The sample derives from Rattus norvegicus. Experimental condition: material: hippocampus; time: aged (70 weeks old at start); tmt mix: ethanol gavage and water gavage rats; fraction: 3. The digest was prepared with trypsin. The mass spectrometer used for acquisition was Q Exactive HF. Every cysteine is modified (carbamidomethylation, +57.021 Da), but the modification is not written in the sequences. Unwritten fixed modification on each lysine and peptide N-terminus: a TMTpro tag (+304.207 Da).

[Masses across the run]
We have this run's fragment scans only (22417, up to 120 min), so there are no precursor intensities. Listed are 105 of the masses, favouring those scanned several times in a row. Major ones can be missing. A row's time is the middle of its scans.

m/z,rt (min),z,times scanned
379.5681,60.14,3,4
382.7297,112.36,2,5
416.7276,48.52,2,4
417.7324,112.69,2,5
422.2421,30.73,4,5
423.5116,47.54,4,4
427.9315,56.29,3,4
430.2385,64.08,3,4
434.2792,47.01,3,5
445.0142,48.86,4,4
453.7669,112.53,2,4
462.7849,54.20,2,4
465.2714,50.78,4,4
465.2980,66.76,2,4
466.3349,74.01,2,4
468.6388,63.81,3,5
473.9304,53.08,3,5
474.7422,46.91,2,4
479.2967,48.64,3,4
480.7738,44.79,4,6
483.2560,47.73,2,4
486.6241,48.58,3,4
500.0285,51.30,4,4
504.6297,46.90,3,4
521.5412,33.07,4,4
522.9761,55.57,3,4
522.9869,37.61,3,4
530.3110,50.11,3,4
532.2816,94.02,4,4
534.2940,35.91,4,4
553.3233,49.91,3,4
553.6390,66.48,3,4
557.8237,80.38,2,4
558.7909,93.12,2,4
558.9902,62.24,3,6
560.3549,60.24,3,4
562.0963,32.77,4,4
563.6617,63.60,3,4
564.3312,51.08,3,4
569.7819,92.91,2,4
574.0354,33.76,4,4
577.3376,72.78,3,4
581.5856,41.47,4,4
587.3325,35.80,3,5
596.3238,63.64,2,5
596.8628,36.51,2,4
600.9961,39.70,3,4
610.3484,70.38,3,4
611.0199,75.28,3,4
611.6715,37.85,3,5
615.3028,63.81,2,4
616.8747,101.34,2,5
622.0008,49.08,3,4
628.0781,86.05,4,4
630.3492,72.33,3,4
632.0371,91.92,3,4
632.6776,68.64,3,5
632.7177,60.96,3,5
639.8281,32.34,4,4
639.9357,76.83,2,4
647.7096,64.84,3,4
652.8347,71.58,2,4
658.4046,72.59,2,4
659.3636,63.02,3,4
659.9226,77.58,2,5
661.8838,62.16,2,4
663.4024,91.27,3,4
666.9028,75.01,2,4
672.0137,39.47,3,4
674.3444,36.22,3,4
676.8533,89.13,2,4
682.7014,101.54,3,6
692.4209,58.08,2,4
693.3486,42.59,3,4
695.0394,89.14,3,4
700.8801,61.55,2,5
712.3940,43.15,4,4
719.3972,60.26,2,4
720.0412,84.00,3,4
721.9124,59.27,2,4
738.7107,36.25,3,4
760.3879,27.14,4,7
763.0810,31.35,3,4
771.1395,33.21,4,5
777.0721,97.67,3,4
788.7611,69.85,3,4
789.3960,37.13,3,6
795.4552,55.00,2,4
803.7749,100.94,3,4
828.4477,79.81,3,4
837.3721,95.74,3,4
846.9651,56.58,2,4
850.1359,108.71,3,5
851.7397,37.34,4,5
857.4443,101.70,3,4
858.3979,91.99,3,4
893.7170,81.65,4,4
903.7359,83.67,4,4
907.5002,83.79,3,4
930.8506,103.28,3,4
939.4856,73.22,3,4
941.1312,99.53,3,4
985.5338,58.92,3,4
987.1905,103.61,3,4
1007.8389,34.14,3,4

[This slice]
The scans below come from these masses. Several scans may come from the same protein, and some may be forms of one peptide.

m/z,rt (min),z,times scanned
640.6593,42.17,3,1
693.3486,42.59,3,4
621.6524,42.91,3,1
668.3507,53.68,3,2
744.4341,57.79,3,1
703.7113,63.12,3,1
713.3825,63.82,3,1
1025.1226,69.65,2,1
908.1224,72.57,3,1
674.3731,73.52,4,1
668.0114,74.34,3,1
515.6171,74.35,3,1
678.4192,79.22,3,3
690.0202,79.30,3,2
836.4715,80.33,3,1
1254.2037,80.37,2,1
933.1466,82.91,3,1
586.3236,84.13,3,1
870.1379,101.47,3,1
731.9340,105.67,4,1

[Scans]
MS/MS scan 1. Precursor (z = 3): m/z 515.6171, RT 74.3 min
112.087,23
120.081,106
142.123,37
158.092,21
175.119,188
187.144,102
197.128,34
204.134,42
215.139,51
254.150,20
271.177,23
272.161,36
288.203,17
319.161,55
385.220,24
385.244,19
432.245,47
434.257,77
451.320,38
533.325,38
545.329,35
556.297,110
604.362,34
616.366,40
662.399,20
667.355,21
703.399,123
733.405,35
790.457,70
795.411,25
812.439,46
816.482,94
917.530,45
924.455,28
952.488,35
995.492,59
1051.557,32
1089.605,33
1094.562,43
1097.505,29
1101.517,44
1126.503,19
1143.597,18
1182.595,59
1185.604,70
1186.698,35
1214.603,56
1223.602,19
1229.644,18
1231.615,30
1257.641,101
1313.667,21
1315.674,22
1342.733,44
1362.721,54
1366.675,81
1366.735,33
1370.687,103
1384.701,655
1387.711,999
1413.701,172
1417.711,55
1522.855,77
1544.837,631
Hits:
- EVAEQFLNIR and a sodium ion in place of a proton (+21.982 Da), position not fixed by the fragments 90%
Interpreted peaks:
y1 175.119
y2 288.203
y5 662.399
y6 790.457
y9²⁺ 556.297
b1 434.257
b2 533.325
b3 604.362
b7 1143.597
b8 1257.641
y1-NH3 158.092
y2-NH3 271.177
y3-NH3 385.220
y7-NH3 924.455
y8-NH3 995.492
y9-NH3 1094.562
a8 1229.644
parent 1544.837
Imm-R-NH3 112.087
Imm-F 120.081

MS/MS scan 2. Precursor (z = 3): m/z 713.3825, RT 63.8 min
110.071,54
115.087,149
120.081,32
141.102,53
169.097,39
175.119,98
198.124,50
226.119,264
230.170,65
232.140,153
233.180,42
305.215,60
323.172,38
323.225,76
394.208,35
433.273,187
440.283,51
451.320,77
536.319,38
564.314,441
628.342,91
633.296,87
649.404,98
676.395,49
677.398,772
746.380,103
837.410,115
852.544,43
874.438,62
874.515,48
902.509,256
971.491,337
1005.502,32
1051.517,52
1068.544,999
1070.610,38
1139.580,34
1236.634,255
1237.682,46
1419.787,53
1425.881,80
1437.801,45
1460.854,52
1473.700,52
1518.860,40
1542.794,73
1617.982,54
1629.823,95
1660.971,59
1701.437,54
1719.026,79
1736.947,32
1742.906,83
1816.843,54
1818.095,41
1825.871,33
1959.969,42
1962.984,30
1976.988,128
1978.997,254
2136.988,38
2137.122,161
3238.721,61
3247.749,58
Hits:
- QMLPQPAPPQLSQADGR 99%
Interpreted peaks:
y1 175.119
y2 232.140
y6 633.296
y7 746.380
y8 874.438
y9 971.491
y10 1068.544
y11 1139.580
y12 1236.634
b1 433.273
b2 564.314
b3 677.398
b5 902.509
y10-NH3 1051.517
a2 536.319
a3 649.404
a5 874.515
PA-CO internal 141.102
PA internal 169.097
PQ-CO internal 198.124
PQ internal 226.119
PQP internal 323.172
PQPA internal 394.208
tag ion 305.215

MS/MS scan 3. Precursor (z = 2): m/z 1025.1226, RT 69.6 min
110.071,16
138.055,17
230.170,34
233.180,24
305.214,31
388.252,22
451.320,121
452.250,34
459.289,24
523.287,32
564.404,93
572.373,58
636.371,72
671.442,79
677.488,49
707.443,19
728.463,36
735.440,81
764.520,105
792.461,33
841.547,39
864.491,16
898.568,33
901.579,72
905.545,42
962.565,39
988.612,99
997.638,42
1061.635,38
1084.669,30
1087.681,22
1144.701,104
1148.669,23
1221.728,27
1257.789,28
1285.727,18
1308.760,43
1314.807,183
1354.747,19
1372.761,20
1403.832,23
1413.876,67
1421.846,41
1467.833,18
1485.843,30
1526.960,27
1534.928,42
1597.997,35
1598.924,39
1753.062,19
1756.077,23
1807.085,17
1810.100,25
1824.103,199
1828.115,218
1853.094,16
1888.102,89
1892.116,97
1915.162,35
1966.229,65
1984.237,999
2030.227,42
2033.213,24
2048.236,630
Hits:
- M(ox)ALVGLGVSHSILK 99%
Interpreted peaks:
y1 451.320
y2 564.404
y3 677.488
y4 764.520
y5 901.579
y6 988.612
y7 1087.681
y8 1144.701
y9 1257.789
y10 1314.807
y11 1413.876
y11²⁺ 707.443
y12 1526.960
y13 1597.997
b1 452.250
b2 523.287
b3 636.371
b4 735.440
b5 792.461
b6 905.545
b7 962.565
b8 1061.635
b9 1148.669
b10 1285.727
b11 1372.761
b12 1485.843
b13 1598.924
b2-CH4SO 459.289
b3-CH4SO 572.373
b4-CH4SO 671.442
b5-CH4SO 728.463
b6-CH4SO 841.547
b7-CH4SO 898.568
b8-CH4SO 997.638
b9-CH4SO 1084.669
b10-CH4SO 1221.728
b11-CH4SO 1308.760
b11-H2O 1354.747
b12-CH4SO 1421.846
b12-H2O 1467.833
b13-CH4SO 1534.928
Imm-H 110.071
tag ion 305.214

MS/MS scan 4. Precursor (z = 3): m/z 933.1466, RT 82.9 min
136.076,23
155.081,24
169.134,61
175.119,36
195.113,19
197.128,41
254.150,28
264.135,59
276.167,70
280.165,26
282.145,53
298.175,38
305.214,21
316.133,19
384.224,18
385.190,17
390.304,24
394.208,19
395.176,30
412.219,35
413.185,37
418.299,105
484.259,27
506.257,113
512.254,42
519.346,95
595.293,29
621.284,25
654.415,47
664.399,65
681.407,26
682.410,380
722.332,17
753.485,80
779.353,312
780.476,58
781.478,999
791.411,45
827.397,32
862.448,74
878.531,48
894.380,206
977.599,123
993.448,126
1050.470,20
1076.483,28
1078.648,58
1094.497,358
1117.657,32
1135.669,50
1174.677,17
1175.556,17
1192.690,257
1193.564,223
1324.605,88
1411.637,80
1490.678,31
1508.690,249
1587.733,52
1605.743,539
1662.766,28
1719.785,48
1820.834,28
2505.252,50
Hits:
- ITYVPVTGGPPSMVTVDGTDTETR 99%
Interpreted peaks:
y1 175.119
y2 276.167
y4 506.257
y5 621.284
y6 722.332
y7 779.353
y8 894.380
y9 993.448
y10 1094.497
y11 1193.564
y12 1324.605
y13 1411.637
y14 1508.690
y15 1605.743
y16 1662.766
y17 1719.785
y18 1820.834
b1 418.299
b2 519.346
b3 682.410
b4 781.478
b5 878.531
b6 977.599
b7 1078.648
b8 1135.669
b9 1192.690
y10-H2O 1076.483
y11-H2O 1175.556
y14-H2O 1490.678
y15-H2O 1587.733
b3-H2O 664.399
b8-H2O 1117.657
b9-H2O 1174.677
a1 390.304
a3 654.415
a4 753.485
GP internal 155.081
VP-CO internal 169.134
PP internal 195.113
VP internal 197.128
PPS-H2O internal 264.135
PVT-H2O internal 280.165
PPS internal 282.145
PVT internal 298.175
PSM internal 316.133
PVTGG internal 412.219
PPSM internal 413.185
PPSMV internal 512.254
Imm-Y 136.076
tag ion 305.214

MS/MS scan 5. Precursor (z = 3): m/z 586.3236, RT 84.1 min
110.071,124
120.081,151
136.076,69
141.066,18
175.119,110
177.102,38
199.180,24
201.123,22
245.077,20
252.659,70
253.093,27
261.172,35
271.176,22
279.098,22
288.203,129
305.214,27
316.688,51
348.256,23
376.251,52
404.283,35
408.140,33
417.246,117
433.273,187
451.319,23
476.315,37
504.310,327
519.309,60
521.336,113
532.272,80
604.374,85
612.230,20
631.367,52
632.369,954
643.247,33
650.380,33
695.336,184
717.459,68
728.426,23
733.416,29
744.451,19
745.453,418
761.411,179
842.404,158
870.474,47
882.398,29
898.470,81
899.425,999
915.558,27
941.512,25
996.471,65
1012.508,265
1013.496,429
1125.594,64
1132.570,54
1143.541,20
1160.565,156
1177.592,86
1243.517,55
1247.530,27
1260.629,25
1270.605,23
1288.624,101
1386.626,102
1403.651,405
Hits:
- AGAQLIGFYDEIR 99%
Interpreted peaks:
y1 175.119
y2 288.203
y3 417.246
y4 532.272
y5 695.336
y6 842.404
y7 899.425
y8 1012.508
y9 1125.594
b1 376.251
b2 433.273
b3 504.310
b4 632.369
b5 745.453
b7 915.558
y2-NH3 271.176
y7-NH3 882.398
b5-NH3 728.426
a1 348.256
a3 476.315
a4 604.374
a5 717.459
DE internal 245.077
YD internal 279.098
YDE internal 408.140
Imm-F 120.081
Imm-Y 136.076
tag ion 305.214

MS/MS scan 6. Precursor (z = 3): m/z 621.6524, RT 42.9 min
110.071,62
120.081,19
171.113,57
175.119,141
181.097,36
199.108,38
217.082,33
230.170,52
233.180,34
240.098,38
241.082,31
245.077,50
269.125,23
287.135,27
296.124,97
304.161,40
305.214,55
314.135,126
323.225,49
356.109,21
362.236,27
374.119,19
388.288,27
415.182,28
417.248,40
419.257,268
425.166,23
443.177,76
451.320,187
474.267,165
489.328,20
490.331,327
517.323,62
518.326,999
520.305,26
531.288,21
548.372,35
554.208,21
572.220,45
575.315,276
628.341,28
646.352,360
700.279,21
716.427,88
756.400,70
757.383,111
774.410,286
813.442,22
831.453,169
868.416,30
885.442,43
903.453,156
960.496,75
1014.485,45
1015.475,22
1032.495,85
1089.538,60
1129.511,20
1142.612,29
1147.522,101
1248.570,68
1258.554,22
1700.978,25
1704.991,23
Hits:
- GGVPTDEEQATGLER 99%
Interpreted peaks:
y1 175.119
y2 304.161
y3 417.248
y4 474.267
y5 575.315
y6 646.352
y7 774.410
y8 903.453
y9 1032.495
y10 1147.522
y11 1248.570
b1 362.236
b2 419.257
b3 518.326
b5 716.427
b6 831.453
b7 960.496
b8 1089.538
y2-NH3 287.135
y6-H2O 628.341
y7-H2O 756.400
y7-NH3 757.383
y8-H2O 885.442
y9-H2O 1014.485
y9-NH3 1015.475
y10-H2O 1129.511
b6-H2O 813.442
a3 490.331
GL internal 171.113
PT-H2O internal 181.097
PT internal 199.108
TD internal 217.082
DE internal 245.077
PTD-H2O internal 296.124
PTD internal 314.135
DEE-H2O internal 356.109
DEE internal 374.119
PTDE internal 443.177
PTDEE internal 572.220
PTDEEQ internal 700.279
tag ion 305.214

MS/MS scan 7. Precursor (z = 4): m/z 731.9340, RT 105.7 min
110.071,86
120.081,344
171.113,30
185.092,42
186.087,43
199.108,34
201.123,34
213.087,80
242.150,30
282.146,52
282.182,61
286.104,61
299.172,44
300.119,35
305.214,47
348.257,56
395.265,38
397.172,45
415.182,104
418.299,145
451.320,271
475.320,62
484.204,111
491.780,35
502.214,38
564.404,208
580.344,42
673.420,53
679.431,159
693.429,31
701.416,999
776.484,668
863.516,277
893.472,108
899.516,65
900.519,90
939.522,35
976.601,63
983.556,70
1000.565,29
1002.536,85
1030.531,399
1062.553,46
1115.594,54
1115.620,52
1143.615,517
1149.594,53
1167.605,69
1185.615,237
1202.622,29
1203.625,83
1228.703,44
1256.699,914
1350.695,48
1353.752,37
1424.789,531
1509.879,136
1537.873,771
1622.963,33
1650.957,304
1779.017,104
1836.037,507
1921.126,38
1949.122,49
Hits:
- SLLDCHIIPALLQGLLSPDLK 95%
Interpreted peaks:
y1 451.320
y2 564.404
y3 679.431
y4 776.484
y5 863.516
y6 976.601
b5 893.472
b6 1030.531
b7 1143.615
b8 1256.699
b9 1353.752
b10 1424.789
b11 1537.873
b12 1650.957
b13 1779.017
b14 1836.037
b15 1949.122
b20-H2O²⁺ 1228.703
a6 1002.536
a7 1115.620
a11 1509.879
a12 1622.963
a15 1921.126
GL internal 171.113
SP internal 185.092
QG internal 186.087
LS internal 201.123
PD internal 213.087
LQ internal 242.150
IPA internal 282.182
LQG internal 299.172
SPD internal 300.119
IIPA internal 395.265
PALLQG internal 580.344
Imm-H 110.071
tag ion 305.214

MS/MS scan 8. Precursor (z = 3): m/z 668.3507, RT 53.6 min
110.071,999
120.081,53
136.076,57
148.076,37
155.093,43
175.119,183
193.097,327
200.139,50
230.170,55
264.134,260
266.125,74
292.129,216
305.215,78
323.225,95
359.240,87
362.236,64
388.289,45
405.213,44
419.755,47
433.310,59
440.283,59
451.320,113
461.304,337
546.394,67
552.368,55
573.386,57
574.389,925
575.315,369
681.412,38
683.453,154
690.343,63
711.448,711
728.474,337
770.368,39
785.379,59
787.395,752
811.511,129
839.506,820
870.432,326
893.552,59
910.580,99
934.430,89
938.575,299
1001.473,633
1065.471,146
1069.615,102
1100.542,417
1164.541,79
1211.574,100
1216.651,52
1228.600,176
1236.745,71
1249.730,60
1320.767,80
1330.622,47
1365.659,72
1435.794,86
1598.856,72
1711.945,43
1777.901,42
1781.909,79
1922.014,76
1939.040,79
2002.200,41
Hits:
- GVLHQVMM(ox)PDSEALR 99%
Interpreted peaks:
y1 175.119
y3 359.240
y5 575.315
y6 690.343
y7 787.395
y8 934.430
y9 1065.471
y10 1164.541
b1 362.236
b2 461.304
b3 574.389
b4 711.448
b5 839.506
b6 938.575
b7 1069.615
b8 1216.651
y7-NH3 770.368
y8-CH4SO 870.432
y9-CH4SO 1001.473
y10-CH4SO 1100.542
y11-CH4SO 1228.600
y12-CH4SO 1365.659
a2 433.310
a3 546.394
a4 683.453
a5 811.511
a6 910.580
HQ internal 266.125
Imm-H 110.071
tag ion 305.215

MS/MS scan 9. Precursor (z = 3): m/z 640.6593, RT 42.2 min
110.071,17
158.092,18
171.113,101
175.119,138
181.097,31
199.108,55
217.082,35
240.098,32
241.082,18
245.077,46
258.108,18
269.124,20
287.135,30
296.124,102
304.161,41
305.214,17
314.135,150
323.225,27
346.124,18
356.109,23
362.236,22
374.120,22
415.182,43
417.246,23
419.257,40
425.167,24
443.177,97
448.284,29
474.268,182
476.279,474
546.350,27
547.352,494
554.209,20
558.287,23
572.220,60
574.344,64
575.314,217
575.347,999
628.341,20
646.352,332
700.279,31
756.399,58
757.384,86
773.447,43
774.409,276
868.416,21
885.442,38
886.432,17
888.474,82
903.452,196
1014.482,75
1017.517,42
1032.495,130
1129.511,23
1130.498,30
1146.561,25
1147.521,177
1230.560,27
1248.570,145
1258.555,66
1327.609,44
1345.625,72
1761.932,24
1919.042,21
Against scan 6, the neutral mass is about 57.02 Da heavier. Recurring here: that scan's y4, y5, y6, y7, y8, y9, y10 and y11. Moved by the same mass: that scan's b3 to 575.347 (b4 here), b5 to 773.447 (b6 here), b6 to 888.474 (b7 here), b7 to 1017.517 (b8 here), b8 to 1146.561 (b9 here).
Hits:
- GGGVPTDEEQATGLER 99%
Interpreted peaks:
y1 175.119
y2 304.161
y3 417.246
y4 474.268
y5 575.314
y6 646.352
y7 774.409
y8 903.452
y9 1032.495
y10 1147.521
y11 1248.570
y12 1345.625
b1 362.236
b2 419.257
b3 476.279
b4 575.347
b6 773.447
b7 888.474
b8 1017.517
b9 1146.561
y1-NH3 158.092
y2-NH3 287.135
y5-NH3 558.287
y6-H2O 628.341
y7-H2O 756.399
y7-NH3 757.384
y8-H2O 885.442
y8-NH3 886.432
y9-H2O 1014.482
y10-H2O 1129.511
y10-NH3 1130.498
y11-H2O 1230.560
y12-H2O 1327.609
a3 448.284
a4 547.352
GL internal 171.113
PT-H2O internal 181.097
PT internal 199.108
TD internal 217.082
EQ-H2O internal 240.098
DE internal 245.077
EQ internal 258.108
PTD-H2O internal 296.124
PTD internal 314.135
TDE internal 346.124
DEE-H2O internal 356.109
DEE internal 374.120
PTDE internal 443.177
PTDEE internal 572.220
PTDEEQ internal 700.279
tag ion 305.214

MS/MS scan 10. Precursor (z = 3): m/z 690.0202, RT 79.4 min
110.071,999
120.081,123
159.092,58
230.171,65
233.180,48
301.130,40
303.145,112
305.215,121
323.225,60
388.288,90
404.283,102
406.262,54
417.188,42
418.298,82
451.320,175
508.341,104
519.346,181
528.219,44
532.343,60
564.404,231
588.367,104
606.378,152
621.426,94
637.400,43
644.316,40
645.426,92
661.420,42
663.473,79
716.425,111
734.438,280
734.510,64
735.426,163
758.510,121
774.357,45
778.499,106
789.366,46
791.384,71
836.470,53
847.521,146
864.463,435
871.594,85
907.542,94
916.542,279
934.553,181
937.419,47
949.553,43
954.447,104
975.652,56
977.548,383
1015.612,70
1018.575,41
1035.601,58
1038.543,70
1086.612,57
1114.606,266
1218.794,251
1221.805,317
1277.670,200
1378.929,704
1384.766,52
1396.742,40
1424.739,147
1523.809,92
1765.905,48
Hits:
- ITSEELHYFVQNHF 99%
Interpreted peaks:
y2 303.145
y3 417.188
y5 644.316
y6 791.384
y7 954.447
b1 418.298
b2 519.346
b3 606.378
b4 735.426
b5 864.463
b6 977.548
b7 1114.606
b8 1277.670
b9 1424.739
b10 1523.809
b12 1765.905
y4-NH3 528.219
y6-NH3 774.357
y7-NH3 937.419
b3-H2O 588.367
a5 836.470
a6 949.553
a7 1086.612
a9 1396.742
HY internal 301.130
Imm-H 110.071
Imm-F 120.081
tag ion 305.215

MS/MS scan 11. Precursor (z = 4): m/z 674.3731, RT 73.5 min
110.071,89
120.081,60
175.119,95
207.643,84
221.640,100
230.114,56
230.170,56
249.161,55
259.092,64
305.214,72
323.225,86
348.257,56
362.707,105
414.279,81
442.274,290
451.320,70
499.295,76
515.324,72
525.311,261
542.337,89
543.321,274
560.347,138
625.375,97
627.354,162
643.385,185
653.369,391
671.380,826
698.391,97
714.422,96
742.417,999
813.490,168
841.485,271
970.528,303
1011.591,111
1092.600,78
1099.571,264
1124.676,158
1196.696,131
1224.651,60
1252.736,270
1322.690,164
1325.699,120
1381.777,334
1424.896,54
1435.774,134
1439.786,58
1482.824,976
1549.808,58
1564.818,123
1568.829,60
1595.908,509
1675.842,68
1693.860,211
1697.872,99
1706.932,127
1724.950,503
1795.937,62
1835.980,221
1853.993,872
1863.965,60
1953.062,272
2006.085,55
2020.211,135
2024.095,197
Hits:
- HTQAVEELTEQLEQFKR 99%
Interpreted peaks:
y1 175.119
y5 1011.591
y6 1124.676
y7 1252.736
y8 1381.777
y9 1482.824
y10 1595.908
y11 1724.950
y12 1853.993
y13 1953.062
y14 2024.095
b1 442.274
b1²⁺ 221.640
b2 543.321
b3 671.380
b4 742.417
b5 841.485
b6 970.528
b7 1099.571
y11-H2O 1706.932
y12-H2O 1835.980
y14-H2O 2006.085
b2-H2O 525.311
b3-H2O 653.369
b4-H2O²⁺ 362.707
a1 414.279
a2 515.324
a3 643.385
a4 714.422
a5 813.490
TQ internal 230.114
EE internal 259.092
Imm-H 110.071
Imm-F 120.081
tag ion 305.214

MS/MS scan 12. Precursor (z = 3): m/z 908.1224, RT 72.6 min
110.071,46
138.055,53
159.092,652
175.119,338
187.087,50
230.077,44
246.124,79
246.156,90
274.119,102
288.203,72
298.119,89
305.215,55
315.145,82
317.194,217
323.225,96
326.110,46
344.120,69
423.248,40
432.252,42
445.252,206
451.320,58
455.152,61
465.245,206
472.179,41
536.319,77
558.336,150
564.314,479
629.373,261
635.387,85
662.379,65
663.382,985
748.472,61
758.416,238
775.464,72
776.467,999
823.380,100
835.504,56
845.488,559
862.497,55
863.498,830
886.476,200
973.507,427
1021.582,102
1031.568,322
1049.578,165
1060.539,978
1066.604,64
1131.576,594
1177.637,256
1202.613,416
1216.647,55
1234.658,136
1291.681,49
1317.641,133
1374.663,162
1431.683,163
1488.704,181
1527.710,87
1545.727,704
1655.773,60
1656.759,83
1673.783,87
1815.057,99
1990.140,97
Hits:
- CVVLSWQGGGGDAASSQEALQAAR 99%
Interpreted peaks:
y1 175.119
y2 246.156
y3 317.194
y4 445.252
y5 558.336
y6 629.373
y7 758.416
y8 886.476
y9 973.507
y10 1060.539
y11 1131.576
y12 1202.613
y13 1317.641
y14 1374.663
y15 1431.683
y16 1488.704
y17 1545.727
y18 1673.783
b1 465.245
b2 564.314
b3 663.382
b4 776.467
b5 863.498
b6 1049.578
b7 1177.637
b8 1234.658
b9 1291.681
y17-H2O 1527.710
y18-H2O 1655.773
y18-NH3 1656.759
b5-H2O 845.488
b6-H2O 1031.568
b8-H2O 1216.647
a2 536.319
a3 635.387
a4 748.472
a5 835.504
a6 1021.582
GGD internal 230.077
SW-CO internal 246.124
SW internal 274.119
WQ internal 315.145
Imm-W 159.092
tag ion 305.215

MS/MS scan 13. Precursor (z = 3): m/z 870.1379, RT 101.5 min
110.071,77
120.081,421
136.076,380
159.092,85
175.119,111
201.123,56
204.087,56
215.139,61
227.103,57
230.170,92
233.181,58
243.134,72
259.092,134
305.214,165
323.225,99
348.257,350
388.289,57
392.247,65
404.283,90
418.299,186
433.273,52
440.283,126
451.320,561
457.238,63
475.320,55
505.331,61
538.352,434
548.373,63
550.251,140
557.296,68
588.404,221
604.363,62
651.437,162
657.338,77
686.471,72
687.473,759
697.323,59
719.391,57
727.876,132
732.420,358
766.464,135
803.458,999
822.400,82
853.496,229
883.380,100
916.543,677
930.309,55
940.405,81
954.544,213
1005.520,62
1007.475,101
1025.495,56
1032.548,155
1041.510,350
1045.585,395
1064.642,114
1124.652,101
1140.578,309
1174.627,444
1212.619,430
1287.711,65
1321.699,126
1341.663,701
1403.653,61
Hits:
- IDAQAIEEFYGLTSDISK 99%
Interpreted peaks:
y1 451.320
y2 538.352
y3 651.437
y4 766.464
y5 853.496
y6 954.544
y8 1124.652
y9 1287.711
b1 418.299
b3 604.363
b4 732.420
b5 803.458
b6 916.543
b7 1045.585
b8 1174.627
b9 1321.699
a2 505.331
IS internal 201.123
LT internal 215.139
IE internal 243.134
EE internal 259.092
Imm-F 120.081
Imm-Y 136.076
tag ion 305.214

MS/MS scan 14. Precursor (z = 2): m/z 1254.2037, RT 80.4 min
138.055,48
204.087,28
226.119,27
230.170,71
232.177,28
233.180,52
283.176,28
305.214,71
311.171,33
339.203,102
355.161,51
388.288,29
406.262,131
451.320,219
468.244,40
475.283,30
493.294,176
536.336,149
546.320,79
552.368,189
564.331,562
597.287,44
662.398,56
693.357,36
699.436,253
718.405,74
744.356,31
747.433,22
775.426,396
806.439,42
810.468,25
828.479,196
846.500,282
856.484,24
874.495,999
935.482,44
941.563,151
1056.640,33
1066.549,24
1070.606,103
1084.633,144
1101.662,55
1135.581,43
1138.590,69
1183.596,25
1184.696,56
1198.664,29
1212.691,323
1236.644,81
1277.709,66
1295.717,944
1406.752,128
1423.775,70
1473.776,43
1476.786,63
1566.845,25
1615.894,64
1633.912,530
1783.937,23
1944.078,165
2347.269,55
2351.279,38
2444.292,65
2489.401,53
Hits:
- TSAPGGVPLQPQELEFTK 99%
Interpreted peaks:
y1 451.320
y2 552.368
y3 699.436
y4 828.479
y5 941.563
y6 1070.606
y7 1198.664
y8 1295.717
y9 1423.775
y11 1633.912
y15 1944.078
b1 406.262
b2 493.294
b3 564.331
b5 718.405
b6 775.426
b7 874.495
b9 1084.633
b10 1212.691
b13 1566.845
y4-H2O 810.468
y8-H2O 1277.709
y9-NH3 1406.752
y11-H2O 1615.894
b2-H2O 475.283
b3-H2O 546.320
b7-H2O 856.484
a3 536.336
a6 747.433
a7 846.500
a9 1056.640
a10 1184.696
QP internal 226.119
PGGV internal 311.171
PLQ internal 339.203
PQE internal 355.161
PQEL internal 468.244
PQELE internal 597.287
PLQPQE internal 693.357
PQELEF internal 744.356
tag ion 305.214

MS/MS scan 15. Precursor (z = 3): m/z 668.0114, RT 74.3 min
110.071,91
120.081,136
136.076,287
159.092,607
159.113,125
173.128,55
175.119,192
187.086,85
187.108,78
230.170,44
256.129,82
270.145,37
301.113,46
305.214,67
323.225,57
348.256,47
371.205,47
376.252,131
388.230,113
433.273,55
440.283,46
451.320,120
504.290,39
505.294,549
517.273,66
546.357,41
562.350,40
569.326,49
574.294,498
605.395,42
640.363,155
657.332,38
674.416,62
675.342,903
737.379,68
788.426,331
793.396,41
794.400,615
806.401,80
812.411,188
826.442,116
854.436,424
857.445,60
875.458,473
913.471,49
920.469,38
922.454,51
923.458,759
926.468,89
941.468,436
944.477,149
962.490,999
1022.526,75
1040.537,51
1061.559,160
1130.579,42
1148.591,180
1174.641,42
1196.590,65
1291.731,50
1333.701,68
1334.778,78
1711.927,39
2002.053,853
Hits:
- AEYWSVSSLTGENVR 99%
Interpreted peaks:
y1 175.119
y3 388.230
y4 517.273
y5 574.294
y6 675.342
y7 788.426
y8 875.458
y9 962.490
y10 1061.559
y11 1148.591
b1 376.252
b2 505.294
b4 854.436
b5 941.468
b6 1040.537
y3-NH3 371.205
y6-H2O 657.332
y8-H2O 857.445
y9-H2O 944.477
y11-H2O 1130.579
b5-H2O 923.458
b6-H2O 1022.526
b8-H2O 1196.590
a1 348.256
a3 640.363
a4 826.442
a5 913.471
SV-CO internal 159.113
SV internal 187.108
GEN internal 301.113
Imm-Y 136.076
Imm-W 159.092
tag ion 305.214

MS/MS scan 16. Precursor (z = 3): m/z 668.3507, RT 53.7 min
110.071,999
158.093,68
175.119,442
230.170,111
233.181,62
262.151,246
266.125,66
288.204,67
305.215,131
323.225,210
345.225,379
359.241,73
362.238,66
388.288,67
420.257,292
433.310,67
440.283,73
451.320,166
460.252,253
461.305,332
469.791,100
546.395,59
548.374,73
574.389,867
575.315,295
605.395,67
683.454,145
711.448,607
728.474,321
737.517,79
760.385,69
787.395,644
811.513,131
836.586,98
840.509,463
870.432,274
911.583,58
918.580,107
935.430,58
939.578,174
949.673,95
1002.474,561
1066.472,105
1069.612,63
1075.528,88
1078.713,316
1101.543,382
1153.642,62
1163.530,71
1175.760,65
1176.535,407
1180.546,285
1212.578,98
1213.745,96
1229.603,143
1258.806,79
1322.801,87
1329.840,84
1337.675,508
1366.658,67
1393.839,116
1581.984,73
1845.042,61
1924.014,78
The same precursor as scan 8 and at about the same time. The peaks in common include that scan's b2, b3, b4, b7, y1, y3, y5 and y7.
Hits:
- GVLHQVMM(ox)PDSEALR 90%
- GVLHQVM(ox)MPDSEALR 10%
Interpreted peaks, taking the likeliest candidate:
y1 175.119
y2 288.204
y3 359.241
y5 575.315
y7 787.395
b1 362.238
b2 461.305
b3 574.389
b4 711.448
b5²⁺ 420.257
b6²⁺ 469.791
b7 1069.612
y1-NH3 158.093
y8-CH4SO 870.432
a2 433.310
a3 546.395
a4 683.454
Imm-H 110.071
tag ion 305.215

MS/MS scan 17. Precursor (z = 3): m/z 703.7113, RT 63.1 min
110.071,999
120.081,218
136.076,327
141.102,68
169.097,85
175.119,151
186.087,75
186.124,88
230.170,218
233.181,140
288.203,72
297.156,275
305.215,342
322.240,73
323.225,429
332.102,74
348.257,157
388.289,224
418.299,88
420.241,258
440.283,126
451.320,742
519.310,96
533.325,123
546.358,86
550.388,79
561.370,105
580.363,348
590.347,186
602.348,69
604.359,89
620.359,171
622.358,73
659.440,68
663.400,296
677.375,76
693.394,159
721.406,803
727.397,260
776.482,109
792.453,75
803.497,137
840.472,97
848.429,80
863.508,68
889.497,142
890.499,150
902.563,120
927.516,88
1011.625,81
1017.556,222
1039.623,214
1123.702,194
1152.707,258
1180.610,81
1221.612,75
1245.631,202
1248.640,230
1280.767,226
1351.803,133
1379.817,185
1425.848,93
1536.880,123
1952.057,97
Hits:
- DLSTPAQYSLM(ox)EK with an M+2 precursor 90%
Interpreted peaks:
y1 451.320
y2 580.363
y3 727.397
y5 927.516
b1 420.241
b2 533.325
b3 620.359
b4 721.406
b6 889.497
b7 1017.556
b8 1180.610
y3-CH4SO 663.400
y4-CH4SO 776.482
b3-H2O 602.348
PAQ internal 297.156
Imm-Y 136.076
tag ion 305.215
b6+i 890.499

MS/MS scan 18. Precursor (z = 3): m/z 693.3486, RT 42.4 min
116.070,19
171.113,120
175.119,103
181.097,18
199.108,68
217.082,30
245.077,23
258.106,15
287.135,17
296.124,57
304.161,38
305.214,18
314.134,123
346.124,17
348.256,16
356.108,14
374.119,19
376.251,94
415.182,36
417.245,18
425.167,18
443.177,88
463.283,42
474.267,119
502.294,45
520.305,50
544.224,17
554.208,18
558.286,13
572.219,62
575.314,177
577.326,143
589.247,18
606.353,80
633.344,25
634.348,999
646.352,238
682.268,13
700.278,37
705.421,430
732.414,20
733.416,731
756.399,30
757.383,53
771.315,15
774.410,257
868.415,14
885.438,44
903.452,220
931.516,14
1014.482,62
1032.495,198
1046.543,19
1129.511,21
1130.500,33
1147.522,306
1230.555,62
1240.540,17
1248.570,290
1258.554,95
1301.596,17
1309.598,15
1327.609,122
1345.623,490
Compared with scan 9, the neutral mass is about 158.07 Da heavier. Shared peaks include scan 9's y5, y6, y7, y8, y9, y10, y11 and y12. Shifted by that mass: that scan's b1 to 520.305 (b3 here), b2 to 577.326 (b4 here), b3 to 634.348 (b5 here), b4 to 733.416 (b6 here), b6 to 931.516 (b8 here).
Hits:
- ASGGGVPTDEEQATGLER 99%
Interpreted peaks:
y1 175.119
y2 304.161
y3 417.245
y4 474.267
y5 575.314
y6 646.352
y7 774.410
y8 903.452
y9 1032.495
y10 1147.522
y11 1248.570
y12 1345.623
b1 376.251
b2 463.283
b3 520.305
b4 577.326
b5 634.348
b6 733.416
b8 931.516
b9 1046.543
y2-NH3 287.135
y5-NH3 558.286
y7-H2O 756.399
y7-NH3 757.383
y8-H2O 885.438
y9-H2O 1014.482
y10-H2O 1129.511
y10-NH3 1130.500
y11-H2O 1230.555
y12-H2O 1327.609
b3-H2O 502.294
a1 348.256
a5 606.353
a6 705.421
GL internal 171.113
PT-H2O internal 181.097
PT internal 199.108
TD internal 217.082
DE internal 245.077
EQ internal 258.106
PTD-H2O internal 296.124
PTD internal 314.134
TDE internal 346.124
DEE-H2O internal 356.108
DEE internal 374.119
PTDE internal 443.177
PTDEE internal 572.219
PTDEEQ internal 700.278
tag ion 305.214

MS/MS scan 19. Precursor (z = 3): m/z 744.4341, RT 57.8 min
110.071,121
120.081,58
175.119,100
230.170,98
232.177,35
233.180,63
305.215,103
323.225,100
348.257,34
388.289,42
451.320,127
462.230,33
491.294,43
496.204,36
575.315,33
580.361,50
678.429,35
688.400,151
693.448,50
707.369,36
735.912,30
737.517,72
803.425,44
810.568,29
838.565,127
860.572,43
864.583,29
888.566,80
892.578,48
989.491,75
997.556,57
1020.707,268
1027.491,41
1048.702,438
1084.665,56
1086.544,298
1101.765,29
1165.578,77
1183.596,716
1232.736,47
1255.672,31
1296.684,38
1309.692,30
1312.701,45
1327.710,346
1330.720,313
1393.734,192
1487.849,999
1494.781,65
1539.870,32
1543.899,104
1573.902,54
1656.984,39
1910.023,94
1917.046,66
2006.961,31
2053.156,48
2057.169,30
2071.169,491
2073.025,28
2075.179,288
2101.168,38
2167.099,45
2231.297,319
Hits:
- KTPLPPGEDIIASER 99%
Interpreted peaks:
y1 175.119
y4 462.230
y5 575.315
y6 688.400
y7 803.425
y9 989.491
y10 1086.544
y11 1183.596
y12 1296.684
y13 1393.734
y14 1494.781
b1 737.517
b2 838.565
b4 1048.702
b9 1543.899
b10 1656.984
b14 2057.169
y11-H2O 1165.578
a2 810.568
a4 1020.707
parent 2231.297
PPGED internal 496.204
tag ion 305.215

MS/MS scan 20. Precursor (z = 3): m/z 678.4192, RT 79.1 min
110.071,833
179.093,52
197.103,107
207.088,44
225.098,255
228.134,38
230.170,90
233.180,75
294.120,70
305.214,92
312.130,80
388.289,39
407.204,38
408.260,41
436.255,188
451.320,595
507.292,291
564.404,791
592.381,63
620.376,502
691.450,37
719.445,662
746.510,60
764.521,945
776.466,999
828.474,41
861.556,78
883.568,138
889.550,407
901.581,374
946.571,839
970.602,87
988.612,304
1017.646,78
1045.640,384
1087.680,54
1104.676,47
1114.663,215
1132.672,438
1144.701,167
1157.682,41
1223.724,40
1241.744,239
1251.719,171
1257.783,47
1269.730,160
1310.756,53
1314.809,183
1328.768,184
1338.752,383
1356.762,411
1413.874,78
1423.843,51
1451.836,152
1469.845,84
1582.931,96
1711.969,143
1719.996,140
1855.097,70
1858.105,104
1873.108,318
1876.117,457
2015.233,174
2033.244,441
Compared with scan 3, the neutral mass is about 15.99 Da lighter. The peaks in common include scan 3's y4, y5, y6, y7, y8, y9, y10 and y11. Moved by the same mass: scan 3's b1 to 436.255, b2 to 507.292, b3 to 620.376, b4 to 719.445, b5 to 776.466.
Hits:
- MALVGLGVSHSILK 99%
Interpreted peaks:
y1 451.320
y2 564.404
y4 764.521
y5 901.581
y6 988.612
y7 1087.680
y8 1144.701
y9 1257.783
y10 1314.809
y11 1413.874
b1 436.255
b2 507.292
b3 620.376
b4 719.445
b5 776.466
b6 889.550
b7 946.571
b8 1045.640
b9 1132.672
b10 1269.730
b11 1356.762
b12 1469.845
b13 1582.931
y4-H2O 746.510
y5-H2O 883.568
y6-H2O 970.602
b9-H2O 1114.663
b10-H2O 1251.719
b11-H2O 1338.752
b12-H2O 1451.836
a1 408.260
a3 592.381
a4 691.450
a6 861.556
a8 1017.646
a9 1104.676
a10 1241.744
a11 1328.768
parent 2033.244
SH-CO internal 197.103
SH-H2O internal 207.088
SH internal 225.098
GLG internal 228.134
SHS-H2O internal 294.120
SHS internal 312.130
Imm-H 110.071
tag ion 305.214

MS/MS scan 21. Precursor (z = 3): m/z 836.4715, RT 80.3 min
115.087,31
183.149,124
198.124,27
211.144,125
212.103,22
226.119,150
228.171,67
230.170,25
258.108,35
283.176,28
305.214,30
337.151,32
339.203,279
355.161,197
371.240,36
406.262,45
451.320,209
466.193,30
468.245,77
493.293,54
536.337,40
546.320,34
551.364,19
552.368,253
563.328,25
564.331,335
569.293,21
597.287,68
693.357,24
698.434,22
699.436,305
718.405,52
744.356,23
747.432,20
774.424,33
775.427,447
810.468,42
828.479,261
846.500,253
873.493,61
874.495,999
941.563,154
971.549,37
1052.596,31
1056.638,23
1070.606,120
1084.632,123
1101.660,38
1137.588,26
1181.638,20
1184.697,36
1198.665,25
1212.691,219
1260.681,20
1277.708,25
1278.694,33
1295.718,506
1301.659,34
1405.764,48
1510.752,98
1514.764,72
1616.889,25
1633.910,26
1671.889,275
Same neutral mass as scan 14, in a different charge state and at about the same time. Recurring here: that scan's y2, y3, y4, y5, y6, y7, y8 and y11.
Hits:
- TSAPGGVPLQPQELEFTK 99%
Interpreted peaks:
y1 451.320
y2 552.368
y3 699.436
y4 828.479
y5 941.563
y6 1070.606
y7 1198.665
y8 1295.718
y11 1633.910
b1 406.262
b2 493.293
b3 564.331
b5 718.405
b6 775.427
b7 874.495
b8 971.549
b9 1084.632
b10 1212.691
y4-H2O 810.468
y6-H2O 1052.596
y7-NH3 1181.638
y8-H2O 1277.708
y8-NH3 1278.694
y9-H2O 1405.764
y11-NH3 1616.889
b3-H2O 546.320
a3 536.337
a6 747.432
a7 846.500
a9 1056.638
a10 1184.697
PL-CO internal 183.149
QP-CO internal 198.124
PL internal 211.144
PGG internal 212.103
QP internal 226.119
QE internal 258.108
PQE-H2O internal 337.151
PLQ internal 339.203
PQE internal 355.161
PQEL internal 468.245
PQELE internal 597.287
PLQPQE internal 693.357
PQELEF internal 744.356
tag ion 305.214

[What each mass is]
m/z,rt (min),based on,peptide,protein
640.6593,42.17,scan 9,GGGVPTDEEQATGLER,Cox5b
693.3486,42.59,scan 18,ASGGGVPTDEEQATGLER,Cox5b
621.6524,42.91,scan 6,GGVPTDEEQATGLER,Cox5b
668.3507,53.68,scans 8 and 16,GVLHQVMM(ox)PDSEALR,Dnajc11
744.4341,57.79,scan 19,KTPLPPGEDIIASER,Trappc11
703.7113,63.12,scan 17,DLSTPAQYSLM(ox)EK with an M+2 precursor,Rab34
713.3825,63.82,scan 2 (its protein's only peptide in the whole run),QMLPQPAPPQLSQADGR,Ttbk1 (rests on one peptide)
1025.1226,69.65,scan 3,M(ox)ALVGLGVSHSILK,Uqcrc2
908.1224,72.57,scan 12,CVVLSWQGGGGDAASSQEALQAAR,Trappc11
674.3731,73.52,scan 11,HTQAVEELTEQLEQFKR,Myh11
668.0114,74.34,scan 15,AEYWSVSSLTGENVR,Rab34
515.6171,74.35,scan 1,"EVAEQFLNIR, carrying a sodium ion in place of a proton (+21.982 Da) at an undetermined site",Uqcrc2
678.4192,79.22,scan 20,MALVGLGVSHSILK,Uqcrc2
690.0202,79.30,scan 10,ITSEELHYFVQNHF,Uqcrc2
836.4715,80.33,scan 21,TSAPGGVPLQPQELEFTK,Uqcrc2
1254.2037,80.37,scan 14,TSAPGGVPLQPQELEFTK,Uqcrc2
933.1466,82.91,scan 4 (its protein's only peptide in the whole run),ITYVPVTGGPPSMVTVDGTDTETR,Tnc (rests on one peptide)
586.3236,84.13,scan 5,AGAQLIGFYDEIR,Itih5
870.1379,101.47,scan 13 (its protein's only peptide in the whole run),IDAQAIEEFYGLTSDISK,Usp12 (or a close relative) (rests on one peptide)
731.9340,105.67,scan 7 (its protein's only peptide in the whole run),SLLDCHIIPALLQGLLSPDLK,Armc8 (rests on one peptide)

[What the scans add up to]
- Scans 1, 3, 10, 14, 20 and 21: 4 peptides of Cytochrome b-c1 complex subunit 2, mitochondrial (Uqcrc2, P32551). These scans cover residues 24-41, 199-212 and 217-240 of its 452 residues.
- Scans 6, 9 and 18: 3 peptides of Cytochrome c oxidase subunit 5B, mitochondrial (Cox5b, P12075). These scans cover residues 32-49 of its 129 residues.
- Scans 12 and 19: 2 peptides of Trafficking protein particle complex subunit 11 (Trappc11, D3ZHI8). These scans cover residues 143-157 and 698-721 of its 1193 residues.
- Scans 15 and 17: 2 peptides of Ras-related protein Rab-34 (Rab34, Q5U1Y1). These scans cover residues 169-181 and 192-206 of its 259 residues.